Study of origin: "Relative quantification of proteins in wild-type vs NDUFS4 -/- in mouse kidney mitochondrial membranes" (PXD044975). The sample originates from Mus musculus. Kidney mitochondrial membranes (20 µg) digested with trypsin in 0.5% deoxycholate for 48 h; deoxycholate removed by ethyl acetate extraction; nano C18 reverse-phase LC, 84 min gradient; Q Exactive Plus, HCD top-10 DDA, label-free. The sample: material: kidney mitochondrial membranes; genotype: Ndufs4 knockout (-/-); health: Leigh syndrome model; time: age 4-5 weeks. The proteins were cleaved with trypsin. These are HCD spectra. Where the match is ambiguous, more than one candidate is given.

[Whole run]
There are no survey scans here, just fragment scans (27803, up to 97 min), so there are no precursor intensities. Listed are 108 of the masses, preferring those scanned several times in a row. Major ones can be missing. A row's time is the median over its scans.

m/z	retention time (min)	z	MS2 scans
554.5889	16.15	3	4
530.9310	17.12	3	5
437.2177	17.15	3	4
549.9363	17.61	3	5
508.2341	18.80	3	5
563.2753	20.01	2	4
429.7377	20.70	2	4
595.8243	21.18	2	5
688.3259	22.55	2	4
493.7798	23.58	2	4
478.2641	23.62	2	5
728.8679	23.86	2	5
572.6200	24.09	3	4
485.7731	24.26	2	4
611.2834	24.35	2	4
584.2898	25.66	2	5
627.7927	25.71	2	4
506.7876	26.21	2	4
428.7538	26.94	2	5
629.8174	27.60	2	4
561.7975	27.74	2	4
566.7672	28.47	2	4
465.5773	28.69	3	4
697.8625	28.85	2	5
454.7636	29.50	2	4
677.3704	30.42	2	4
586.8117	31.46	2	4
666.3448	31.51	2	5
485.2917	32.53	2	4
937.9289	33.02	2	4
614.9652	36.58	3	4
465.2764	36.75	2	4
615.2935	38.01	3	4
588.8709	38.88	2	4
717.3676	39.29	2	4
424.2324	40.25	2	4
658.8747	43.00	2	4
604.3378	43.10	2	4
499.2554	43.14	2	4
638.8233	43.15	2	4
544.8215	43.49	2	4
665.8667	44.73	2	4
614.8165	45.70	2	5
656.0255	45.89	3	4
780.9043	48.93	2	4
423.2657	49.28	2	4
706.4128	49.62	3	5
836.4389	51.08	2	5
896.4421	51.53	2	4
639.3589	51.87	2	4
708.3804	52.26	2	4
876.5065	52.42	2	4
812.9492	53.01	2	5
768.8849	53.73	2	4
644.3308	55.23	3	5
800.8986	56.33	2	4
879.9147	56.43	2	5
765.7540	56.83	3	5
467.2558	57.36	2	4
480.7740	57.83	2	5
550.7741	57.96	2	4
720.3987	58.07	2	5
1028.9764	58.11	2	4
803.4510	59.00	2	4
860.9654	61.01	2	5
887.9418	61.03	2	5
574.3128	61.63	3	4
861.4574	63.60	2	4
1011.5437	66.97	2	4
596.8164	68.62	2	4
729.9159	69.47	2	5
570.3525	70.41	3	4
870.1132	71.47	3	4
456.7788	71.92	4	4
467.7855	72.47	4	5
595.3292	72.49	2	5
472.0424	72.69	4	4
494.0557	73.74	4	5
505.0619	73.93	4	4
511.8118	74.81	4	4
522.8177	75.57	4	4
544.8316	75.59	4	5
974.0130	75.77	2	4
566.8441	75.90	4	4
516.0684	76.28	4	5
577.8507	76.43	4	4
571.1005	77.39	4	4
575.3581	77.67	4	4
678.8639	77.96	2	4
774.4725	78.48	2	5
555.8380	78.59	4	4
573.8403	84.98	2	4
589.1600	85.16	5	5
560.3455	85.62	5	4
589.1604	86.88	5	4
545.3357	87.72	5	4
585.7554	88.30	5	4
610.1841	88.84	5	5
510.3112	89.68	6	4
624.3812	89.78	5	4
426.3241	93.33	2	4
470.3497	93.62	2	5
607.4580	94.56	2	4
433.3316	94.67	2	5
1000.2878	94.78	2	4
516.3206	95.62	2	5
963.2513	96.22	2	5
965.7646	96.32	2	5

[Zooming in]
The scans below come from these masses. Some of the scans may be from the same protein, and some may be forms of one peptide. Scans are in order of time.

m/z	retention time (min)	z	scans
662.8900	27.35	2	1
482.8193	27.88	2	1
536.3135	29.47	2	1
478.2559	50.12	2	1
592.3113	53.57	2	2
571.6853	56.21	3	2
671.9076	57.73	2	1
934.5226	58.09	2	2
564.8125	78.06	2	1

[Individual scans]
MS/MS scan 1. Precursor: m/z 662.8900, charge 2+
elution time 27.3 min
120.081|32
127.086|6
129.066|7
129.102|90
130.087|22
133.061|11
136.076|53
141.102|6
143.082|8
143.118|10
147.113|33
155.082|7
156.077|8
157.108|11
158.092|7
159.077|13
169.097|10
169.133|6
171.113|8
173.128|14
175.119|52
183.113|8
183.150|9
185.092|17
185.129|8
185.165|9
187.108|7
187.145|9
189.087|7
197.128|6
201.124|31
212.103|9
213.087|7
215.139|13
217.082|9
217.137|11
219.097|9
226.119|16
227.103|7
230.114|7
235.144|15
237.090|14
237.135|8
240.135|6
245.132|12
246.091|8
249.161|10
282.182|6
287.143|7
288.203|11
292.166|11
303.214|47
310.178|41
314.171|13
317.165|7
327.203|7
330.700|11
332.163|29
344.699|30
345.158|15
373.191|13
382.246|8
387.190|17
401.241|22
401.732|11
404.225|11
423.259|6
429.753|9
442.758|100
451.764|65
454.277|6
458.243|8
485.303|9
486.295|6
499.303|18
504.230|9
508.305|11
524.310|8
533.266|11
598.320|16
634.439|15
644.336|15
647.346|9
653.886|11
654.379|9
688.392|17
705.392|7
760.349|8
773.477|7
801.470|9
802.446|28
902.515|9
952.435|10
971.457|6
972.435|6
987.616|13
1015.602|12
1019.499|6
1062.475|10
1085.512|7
Candidate peptides:
1) RPLSPHLTIYK: secure, 99%
Source protein: Succinate dehydrogenase cytochrome b560 subunit, mitochondrial (Sdhc, Q9CZB0)
Identified fragments: 442.758 [b8-H2O^2+] | 129.102 [y1-H2O] | 451.764 [b8^2+] | 136.076 [immonium Y] | 310.178 [y2] | 147.113 [y1] | 344.699 [b6^2+] | 401.241 [b7^2+] | 130.087 [y1-NH3] | 499.303 [b9-H2O^2+] | 688.392 [b6] | 987.616 [a9] | 1015.602 [b9] | 653.886 [prec-H2O^2+] | 508.305 [b9^2+] | 292.166 [y2-H2O] | 902.515 [b8] | 654.379 [prec-NH3^2+] | 801.470 [b7] | 524.310 [y4] | 237.135 [b2-NH3] | 773.477 [a7] | 454.277 [b4] | 423.259 [y3]

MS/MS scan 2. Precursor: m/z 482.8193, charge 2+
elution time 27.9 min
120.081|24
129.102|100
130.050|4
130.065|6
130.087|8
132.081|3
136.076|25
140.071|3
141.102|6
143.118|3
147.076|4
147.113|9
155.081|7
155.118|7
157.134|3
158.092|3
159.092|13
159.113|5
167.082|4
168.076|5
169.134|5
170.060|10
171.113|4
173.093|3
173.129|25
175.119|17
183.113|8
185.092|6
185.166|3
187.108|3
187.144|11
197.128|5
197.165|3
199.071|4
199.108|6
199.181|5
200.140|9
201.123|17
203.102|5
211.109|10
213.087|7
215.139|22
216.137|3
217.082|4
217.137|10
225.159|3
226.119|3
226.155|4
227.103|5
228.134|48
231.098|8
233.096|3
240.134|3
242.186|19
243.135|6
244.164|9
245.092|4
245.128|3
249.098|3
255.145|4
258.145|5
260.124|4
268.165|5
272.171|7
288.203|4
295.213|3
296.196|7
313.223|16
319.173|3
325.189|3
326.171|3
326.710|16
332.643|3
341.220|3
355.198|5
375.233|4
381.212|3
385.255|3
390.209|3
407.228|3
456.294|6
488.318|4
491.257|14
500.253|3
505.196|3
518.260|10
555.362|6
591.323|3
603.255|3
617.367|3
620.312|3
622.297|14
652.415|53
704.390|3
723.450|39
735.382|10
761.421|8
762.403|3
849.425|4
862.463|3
Candidate peptides:
1) KIQPLPLR: probable, 90%
Source protein: Kallikrein related-peptidase 6 (Klk6, A0A0B6VLS7)
Identified fragments: 723.450 [y6] | 242.186 [b2] | 175.119 [y1] | 288.203 [y2] | 158.092 [y1-NH3] | 385.255 [y3] | 225.159 [b2-NH3]

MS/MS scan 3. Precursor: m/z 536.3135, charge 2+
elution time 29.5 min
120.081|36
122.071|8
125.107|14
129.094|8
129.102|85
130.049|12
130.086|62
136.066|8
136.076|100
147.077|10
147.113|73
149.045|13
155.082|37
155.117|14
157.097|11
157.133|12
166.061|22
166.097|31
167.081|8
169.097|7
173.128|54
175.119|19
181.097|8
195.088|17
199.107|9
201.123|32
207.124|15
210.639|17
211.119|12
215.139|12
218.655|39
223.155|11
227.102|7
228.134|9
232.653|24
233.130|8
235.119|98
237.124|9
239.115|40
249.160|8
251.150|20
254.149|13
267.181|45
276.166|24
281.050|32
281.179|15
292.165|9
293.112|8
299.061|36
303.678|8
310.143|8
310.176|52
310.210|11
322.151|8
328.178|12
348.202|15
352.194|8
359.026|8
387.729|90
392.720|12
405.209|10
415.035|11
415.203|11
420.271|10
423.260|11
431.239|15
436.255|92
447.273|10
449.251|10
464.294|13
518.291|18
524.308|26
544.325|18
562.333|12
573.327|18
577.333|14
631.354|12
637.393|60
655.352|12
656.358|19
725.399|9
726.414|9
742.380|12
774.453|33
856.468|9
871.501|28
Against scan 1, this peptide measures about 253.15 Da lighter. Recurring here: scan 1's y1, y2, y3 and y4. Moved by the same mass: scan 1's b4 to 201.123 (b2 here).
Candidate peptides:
1) LSPHLTIYK: secure, 99%
Source protein: Succinate dehydrogenase cytochrome b560 subunit, mitochondrial (Sdhc, Q9CZB0)
Identified fragments: 136.076 [immonium Y] | 436.255 [y7^2+] | 387.729 [y6^2+] | 129.102 [y1-H2O] | 147.113 [y1] | 130.086 [y1-NH3] | 637.393 [y5] | 173.128 [a2] | 310.176 [y2] | 774.453 [y6] | 201.123 [b2] | 871.501 [y7] | 524.308 [y4] | 348.202 [internal-PHL] | 562.333 [internal-PHLTI] | 631.354 [b6-H2O] | 423.260 [y3] | 449.251 [internal-PHLT] | 292.165 [y2-H2O] | 725.399 [internal-PHLTIY] | 322.151 [internal-SPH]

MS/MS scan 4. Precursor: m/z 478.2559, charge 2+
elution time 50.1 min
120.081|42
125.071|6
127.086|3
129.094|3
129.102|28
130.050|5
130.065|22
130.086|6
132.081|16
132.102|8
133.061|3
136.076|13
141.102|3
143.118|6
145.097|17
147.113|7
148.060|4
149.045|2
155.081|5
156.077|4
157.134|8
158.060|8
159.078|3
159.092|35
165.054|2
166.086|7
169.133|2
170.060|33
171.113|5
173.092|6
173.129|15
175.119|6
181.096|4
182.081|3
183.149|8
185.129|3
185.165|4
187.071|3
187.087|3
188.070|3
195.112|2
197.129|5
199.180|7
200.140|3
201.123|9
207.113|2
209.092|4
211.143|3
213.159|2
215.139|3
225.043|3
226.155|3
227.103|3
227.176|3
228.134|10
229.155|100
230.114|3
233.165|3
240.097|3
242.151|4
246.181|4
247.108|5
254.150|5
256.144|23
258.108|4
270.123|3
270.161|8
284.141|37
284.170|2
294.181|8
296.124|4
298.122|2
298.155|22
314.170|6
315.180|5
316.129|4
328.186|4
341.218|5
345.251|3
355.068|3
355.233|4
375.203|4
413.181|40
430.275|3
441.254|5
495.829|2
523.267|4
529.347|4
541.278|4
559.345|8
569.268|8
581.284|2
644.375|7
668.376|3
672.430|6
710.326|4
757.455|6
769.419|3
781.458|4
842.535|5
Candidate peptides:
1) WKPWEPL: probable, 90%
Source protein: NADH dehydrogenase [ubiquinone] 1 alpha subcomplex subunit 5 (Ndufa5, Q9CPP6)
Identified fragments: 229.155 [y2] | 413.181 [internal-PWE] | 159.092 [immonium W] | 298.155 [b2-NH3] | 132.102 [y1] | 315.180 [b2] | 541.278 [internal-KPWE] | 710.326 [b5-NH3] | 211.143 [y2-H2O] | 769.419 [y6] | 581.284 [b4-NH3]

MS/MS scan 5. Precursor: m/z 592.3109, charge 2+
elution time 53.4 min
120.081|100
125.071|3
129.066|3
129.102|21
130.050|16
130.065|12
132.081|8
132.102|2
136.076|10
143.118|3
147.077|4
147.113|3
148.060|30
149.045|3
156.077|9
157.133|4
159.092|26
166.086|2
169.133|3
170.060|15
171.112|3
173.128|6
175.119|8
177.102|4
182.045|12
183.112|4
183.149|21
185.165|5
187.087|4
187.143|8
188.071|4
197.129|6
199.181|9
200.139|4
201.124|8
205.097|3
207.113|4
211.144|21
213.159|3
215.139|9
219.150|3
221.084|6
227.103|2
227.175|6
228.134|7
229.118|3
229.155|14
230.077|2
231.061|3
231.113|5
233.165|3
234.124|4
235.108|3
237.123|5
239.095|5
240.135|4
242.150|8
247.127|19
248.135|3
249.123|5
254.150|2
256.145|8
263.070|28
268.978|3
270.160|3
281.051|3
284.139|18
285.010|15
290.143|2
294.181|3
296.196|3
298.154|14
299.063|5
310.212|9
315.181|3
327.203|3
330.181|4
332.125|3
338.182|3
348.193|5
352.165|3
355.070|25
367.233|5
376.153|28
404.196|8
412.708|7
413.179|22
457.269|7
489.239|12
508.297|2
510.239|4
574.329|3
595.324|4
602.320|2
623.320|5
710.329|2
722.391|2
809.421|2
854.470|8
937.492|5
Candidate peptides:
1) WKPWEPLVE: secure, 98%
Source protein: NADH dehydrogenase [ubiquinone] 1 alpha subcomplex subunit 5 (Ndufa5, Q9CPP6)
Identified fragments: 148.060 [y1] | 159.092 [immonium W] | 247.127 [y2] | 130.050 [y1-H2O] | 298.154 [b2-NH3] | 404.196 [b6-NH3^2+] | 457.269 [y4] | 412.708 [b6^2+] | 937.492 [b7] | 315.181 [b2] | 229.118 [y2-H2O] | 710.329 [b5-NH3]

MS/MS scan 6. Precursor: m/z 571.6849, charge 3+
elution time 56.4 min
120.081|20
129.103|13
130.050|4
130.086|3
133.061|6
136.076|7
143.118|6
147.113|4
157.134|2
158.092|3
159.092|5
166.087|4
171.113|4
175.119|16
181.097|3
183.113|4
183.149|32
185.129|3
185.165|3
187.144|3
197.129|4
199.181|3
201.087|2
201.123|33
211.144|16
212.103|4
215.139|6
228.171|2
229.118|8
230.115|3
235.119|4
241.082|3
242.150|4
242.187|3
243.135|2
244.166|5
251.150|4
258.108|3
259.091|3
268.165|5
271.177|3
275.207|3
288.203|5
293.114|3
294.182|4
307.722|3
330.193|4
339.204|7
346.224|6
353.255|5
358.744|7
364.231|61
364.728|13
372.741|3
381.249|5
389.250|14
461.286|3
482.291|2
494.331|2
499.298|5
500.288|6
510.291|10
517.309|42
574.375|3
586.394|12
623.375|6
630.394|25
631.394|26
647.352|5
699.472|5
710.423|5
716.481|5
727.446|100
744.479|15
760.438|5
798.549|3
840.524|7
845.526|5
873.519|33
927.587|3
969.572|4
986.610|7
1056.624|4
Candidate peptides:
1) LLHPLGIELPLQTLR: secure, 99%
Source protein: Peroxisomal sarcosine oxidase (Pipox, Q9D826)
Identified fragments: 727.446 [y6] | 364.231 [b3] | 517.309 [y4] | 873.519 [b8] | 183.149 [internal-PL-CO] | 631.394 [b6] | 630.394 [y5] | 175.119 [y1] | 211.144 [internal-PL] | 744.479 [b7] | 389.250 [y3] | 510.291 [internal-PLGIE] | 840.524 [y7] | 986.610 [b9] | 339.204 [internal-PLQ] | 623.375 [internal-PLGIEL] | 143.118 [internal-LG-CO] | 215.139 [internal-TL] | 346.224 [b3-H2O] | 268.165 [internal-PLG] | 381.249 [internal-PLGI] | 710.423 [y6-NH3] | 499.298 [y4-H2O] | 845.526 [a8] | 288.203 [y2] | 716.481 [a7] | 235.119 [internal-HP] | 171.113 [internal-LG] | 251.150 [internal-LH] | 197.129 [internal-TL-H2O] | 242.150 [internal-LQ] | 969.572 [y8] | 212.103 [internal-QT-H2O] | 271.177 [y2-NH3] | 372.741 [b7^2+] | 199.181 [a2] | 230.115 [internal-QT] | 574.375 [b5] | 158.092 [y1-NH3] | 187.144 [internal-TL-CO] | 461.286 [b4] | 243.135 [internal-IE]

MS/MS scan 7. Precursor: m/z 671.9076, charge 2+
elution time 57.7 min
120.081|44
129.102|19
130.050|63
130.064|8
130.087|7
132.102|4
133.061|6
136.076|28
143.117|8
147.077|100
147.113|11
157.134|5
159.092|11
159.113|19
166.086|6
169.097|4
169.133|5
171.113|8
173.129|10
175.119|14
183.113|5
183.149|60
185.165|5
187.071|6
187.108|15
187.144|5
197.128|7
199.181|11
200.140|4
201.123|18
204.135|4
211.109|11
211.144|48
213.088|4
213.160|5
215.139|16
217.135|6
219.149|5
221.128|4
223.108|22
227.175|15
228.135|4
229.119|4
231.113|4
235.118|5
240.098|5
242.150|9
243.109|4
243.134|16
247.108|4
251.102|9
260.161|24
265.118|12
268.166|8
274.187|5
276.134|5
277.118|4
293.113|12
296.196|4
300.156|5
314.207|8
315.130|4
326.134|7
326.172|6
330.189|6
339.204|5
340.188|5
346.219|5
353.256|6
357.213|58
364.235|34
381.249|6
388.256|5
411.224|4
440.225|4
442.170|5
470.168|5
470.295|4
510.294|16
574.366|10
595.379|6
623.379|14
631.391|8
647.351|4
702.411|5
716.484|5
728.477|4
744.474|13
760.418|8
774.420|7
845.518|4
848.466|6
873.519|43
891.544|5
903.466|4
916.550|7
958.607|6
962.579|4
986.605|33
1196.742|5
Compared with scan 6, this peptide measures about 370.23 Da lighter. Recurring here: scan 6's b3, b5, b6, b7, b8 and b9. Moved by the same mass: scan 6's y4 to 147.077 (y1 here), y5 to 260.161 (y2 here), y6 to 357.213 (y3 here), y7 to 470.295 (y4 here).
Candidate peptides:
1) LLHPLGIELPLQ: secure, 99%
Source protein: Peroxisomal sarcosine oxidase (Pipox, Q9D826)
Identified fragments: 147.077 [y1] | 130.050 [y1-NH3] | 357.213 [y3] | 873.519 [b8] | 364.235 [b3] | 986.605 [b9] | 260.161 [y2] | 510.294 [internal-PLGIE] | 243.134 [y2-NH3] | 227.175 [b2] | 623.379 [internal-PLGIEL] | 744.474 [b7] | 199.181 [a2] | 574.366 [b5] | 242.150 [y2-H2O] | 268.166 [internal-PLG] | 631.391 [b6] | 381.249 [internal-PLGI] | 958.607 [a9] | 339.204 [y3-H2O] | 340.188 [y3-NH3] | 300.156 [internal-GIE] | 716.484 [a7] | 1196.742 [b11] | 470.295 [y4]

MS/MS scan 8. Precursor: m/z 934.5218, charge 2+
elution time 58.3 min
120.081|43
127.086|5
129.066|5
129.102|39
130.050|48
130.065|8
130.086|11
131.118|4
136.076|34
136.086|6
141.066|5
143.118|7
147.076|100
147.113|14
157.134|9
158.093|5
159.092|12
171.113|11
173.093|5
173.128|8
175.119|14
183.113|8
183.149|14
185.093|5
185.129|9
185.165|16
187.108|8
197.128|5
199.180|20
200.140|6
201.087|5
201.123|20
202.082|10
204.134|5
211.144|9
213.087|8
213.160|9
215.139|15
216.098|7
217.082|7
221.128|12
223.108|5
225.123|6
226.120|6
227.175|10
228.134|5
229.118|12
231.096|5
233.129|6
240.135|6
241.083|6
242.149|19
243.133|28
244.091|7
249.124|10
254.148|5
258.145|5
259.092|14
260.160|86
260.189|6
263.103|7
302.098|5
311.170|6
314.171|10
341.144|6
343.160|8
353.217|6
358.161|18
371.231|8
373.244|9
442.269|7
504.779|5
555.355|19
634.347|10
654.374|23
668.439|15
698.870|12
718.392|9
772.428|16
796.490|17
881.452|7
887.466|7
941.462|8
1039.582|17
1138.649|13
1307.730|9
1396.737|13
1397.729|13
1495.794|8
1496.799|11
Candidate peptides:
1) KLEALLQGGEVEEVILQ: secure, 99%
Source protein: NADH dehydrogenase [ubiquinone] 1 alpha subcomplex subunit 5 (Ndufa5, Q9CPP6)
Identified fragments: 147.076 [y1] | 260.160 [y2] | 130.050 [y1-NH3] | 243.133 [y2-NH3] | 555.355 [b5] | 242.149 [y2-H2O] | 358.161 [internal-EVE] | 1039.582 [b10] | 796.490 [b7] | 668.439 [b6] | 1397.729 [b13 isotope] | 1138.649 [b11] | 1396.737 [b13] | 698.870 [b13^2+] | 1496.799 [b14 isotope] | 634.347 [b12^2+] | 314.171 [internal-LEA] | 373.244 [y3] | 371.231 [b3] | 343.160 [internal-GGEV] | 1495.794 [b14] | 244.091 [internal-GGE] | 442.269 [b4] | 353.217 [b3-H2O] | 129.066 [y1-H2O]

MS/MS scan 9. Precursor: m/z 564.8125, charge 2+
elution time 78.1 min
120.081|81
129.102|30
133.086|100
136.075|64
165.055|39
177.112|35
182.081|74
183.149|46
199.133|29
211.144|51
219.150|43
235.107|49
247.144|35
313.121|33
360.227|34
Candidate peptides:
1) FVLVFPLMY: secure, 99%
Source protein: Succinate dehydrogenase cytochrome b560 subunit, mitochondrial (Sdhc, Q9CZB0)
Identified fragments: 120.081 [immonium F] | 182.081 [y1] | 136.075 [immonium Y] | 211.144 [internal-PL] | 183.149 [internal-PL-CO] | 219.150 [a2] | 247.144 [b2] | 360.227 [b3] | 313.121 [y2]

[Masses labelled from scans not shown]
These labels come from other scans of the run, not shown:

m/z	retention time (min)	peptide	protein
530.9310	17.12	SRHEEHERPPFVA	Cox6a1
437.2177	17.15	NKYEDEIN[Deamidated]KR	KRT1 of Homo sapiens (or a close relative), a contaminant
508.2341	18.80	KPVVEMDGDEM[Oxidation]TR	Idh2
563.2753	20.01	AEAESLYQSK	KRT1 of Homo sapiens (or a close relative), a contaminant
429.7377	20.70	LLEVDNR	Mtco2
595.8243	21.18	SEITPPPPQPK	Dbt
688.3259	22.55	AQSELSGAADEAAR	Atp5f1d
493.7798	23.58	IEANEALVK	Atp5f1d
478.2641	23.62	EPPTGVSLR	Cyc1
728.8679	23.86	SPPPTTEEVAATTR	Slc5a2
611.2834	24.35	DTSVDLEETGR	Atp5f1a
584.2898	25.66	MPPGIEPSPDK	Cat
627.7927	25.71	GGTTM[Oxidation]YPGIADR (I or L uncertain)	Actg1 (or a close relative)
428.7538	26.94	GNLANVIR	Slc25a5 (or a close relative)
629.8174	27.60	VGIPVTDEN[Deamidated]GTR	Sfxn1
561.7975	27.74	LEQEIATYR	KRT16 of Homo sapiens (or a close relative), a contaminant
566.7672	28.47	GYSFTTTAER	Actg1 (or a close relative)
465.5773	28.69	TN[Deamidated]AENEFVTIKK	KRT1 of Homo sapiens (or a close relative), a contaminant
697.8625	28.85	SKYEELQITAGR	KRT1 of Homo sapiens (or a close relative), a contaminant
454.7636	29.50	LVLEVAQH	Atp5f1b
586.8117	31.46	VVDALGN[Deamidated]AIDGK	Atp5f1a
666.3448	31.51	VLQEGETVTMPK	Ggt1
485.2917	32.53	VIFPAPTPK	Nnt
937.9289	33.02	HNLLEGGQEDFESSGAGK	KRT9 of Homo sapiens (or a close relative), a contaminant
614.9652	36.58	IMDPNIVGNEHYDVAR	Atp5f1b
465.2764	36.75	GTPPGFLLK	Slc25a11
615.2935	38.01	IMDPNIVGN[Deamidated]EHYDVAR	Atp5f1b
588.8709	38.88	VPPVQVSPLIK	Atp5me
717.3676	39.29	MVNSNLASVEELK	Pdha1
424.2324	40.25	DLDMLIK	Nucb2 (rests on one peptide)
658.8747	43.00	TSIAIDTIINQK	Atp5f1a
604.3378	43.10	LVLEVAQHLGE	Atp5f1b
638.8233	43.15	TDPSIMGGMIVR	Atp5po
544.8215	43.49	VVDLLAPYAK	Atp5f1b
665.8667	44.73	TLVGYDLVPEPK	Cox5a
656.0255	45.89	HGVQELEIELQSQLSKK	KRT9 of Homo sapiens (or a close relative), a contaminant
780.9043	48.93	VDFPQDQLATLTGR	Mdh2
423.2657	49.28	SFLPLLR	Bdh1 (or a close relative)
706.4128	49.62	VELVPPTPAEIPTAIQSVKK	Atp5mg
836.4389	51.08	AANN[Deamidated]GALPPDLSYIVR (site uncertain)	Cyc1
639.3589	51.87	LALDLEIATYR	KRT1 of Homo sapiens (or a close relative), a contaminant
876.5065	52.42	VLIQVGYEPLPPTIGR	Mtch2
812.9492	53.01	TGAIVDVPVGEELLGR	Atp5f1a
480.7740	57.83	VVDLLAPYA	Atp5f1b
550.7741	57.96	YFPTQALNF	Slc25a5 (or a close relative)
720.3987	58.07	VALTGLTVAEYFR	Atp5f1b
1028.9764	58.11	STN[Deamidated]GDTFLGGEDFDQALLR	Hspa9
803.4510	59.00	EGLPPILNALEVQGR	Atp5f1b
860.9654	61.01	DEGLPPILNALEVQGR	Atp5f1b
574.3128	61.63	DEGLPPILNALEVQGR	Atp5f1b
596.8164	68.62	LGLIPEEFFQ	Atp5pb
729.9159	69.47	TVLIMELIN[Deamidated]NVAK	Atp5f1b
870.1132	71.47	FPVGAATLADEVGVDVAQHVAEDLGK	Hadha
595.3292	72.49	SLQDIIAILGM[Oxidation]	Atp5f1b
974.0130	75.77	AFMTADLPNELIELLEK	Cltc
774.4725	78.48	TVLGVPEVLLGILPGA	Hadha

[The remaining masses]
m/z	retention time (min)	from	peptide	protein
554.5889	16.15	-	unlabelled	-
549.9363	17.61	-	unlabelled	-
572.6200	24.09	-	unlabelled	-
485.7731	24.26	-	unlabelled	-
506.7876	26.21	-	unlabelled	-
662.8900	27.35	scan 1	RPLSPHLTIYK	Sdhc
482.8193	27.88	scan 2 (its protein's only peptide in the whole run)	KIQPLPLR	Klk6 (rests on one peptide)
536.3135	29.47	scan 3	LSPHLTIYK	Sdhc
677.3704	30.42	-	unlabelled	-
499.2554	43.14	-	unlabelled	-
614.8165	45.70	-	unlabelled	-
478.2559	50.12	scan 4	WKPWEPL	Ndufa5
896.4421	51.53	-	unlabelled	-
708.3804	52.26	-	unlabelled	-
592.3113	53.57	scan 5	WKPWEPLVE	Ndufa5
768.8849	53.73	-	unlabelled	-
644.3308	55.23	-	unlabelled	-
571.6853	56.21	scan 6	LLHPLGIELPLQTLR	Pipox
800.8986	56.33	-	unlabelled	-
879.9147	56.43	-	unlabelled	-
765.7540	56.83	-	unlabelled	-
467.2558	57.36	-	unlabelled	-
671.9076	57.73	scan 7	LLHPLGIELPLQ	Pipox
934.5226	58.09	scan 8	KLEALLQGGEVEEVILQ	Ndufa5
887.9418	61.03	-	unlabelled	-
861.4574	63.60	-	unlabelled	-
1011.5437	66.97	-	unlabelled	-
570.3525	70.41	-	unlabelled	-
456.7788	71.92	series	likely an ethoxylated polymer, in a series 44.026 Da apart in neutral mass	-
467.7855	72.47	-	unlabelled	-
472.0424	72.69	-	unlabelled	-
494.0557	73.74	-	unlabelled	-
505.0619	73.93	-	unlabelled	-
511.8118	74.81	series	likely an ethoxylated polymer, in a series 44.026 Da apart in neutral mass	-
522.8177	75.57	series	likely an ethoxylated polymer, in a series 44.026 Da apart in neutral mass	-
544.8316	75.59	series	likely an ethoxylated polymer, in a series 44.026 Da apart in neutral mass	-
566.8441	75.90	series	likely an ethoxylated polymer, in a series 44.026 Da apart in neutral mass	-
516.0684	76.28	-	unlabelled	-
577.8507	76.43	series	likely an ethoxylated polymer, in a series 44.026 Da apart in neutral mass	-
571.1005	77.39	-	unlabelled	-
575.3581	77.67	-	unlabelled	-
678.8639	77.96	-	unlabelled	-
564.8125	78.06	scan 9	FVLVFPLMY	Sdhc
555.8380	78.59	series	likely an ethoxylated polymer, in a series 44.026 Da apart in neutral mass	-
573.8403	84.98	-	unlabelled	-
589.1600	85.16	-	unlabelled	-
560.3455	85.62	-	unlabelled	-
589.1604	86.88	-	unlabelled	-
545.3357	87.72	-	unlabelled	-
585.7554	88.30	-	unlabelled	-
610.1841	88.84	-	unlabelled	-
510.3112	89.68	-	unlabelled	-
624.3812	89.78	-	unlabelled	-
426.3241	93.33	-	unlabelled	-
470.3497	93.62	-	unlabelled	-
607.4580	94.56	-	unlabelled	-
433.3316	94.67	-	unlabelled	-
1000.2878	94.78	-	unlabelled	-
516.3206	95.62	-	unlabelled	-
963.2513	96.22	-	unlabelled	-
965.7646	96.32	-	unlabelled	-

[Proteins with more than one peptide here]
- Scans 1, 3 and 9: 3 peptides of Succinate dehydrogenase cytochrome b560 subunit, mitochondrial (Sdhc, Q9CZB0). These scans cover residues 50-60 and 118-126 of its 169 residues.
- Scans 4, 5 and 8: 3 peptides of NADH dehydrogenase [ubiquinone] 1 alpha subcomplex subunit 5 (Ndufa5, Q9CPP6). These scans cover residues 67-83 and 97-105 of its 116 residues.
- Scans 6 and 7: 2 peptides of Peroxisomal sarcosine oxidase (Pipox, Q9D826). These scans cover residues 209-223 of its 390 residues.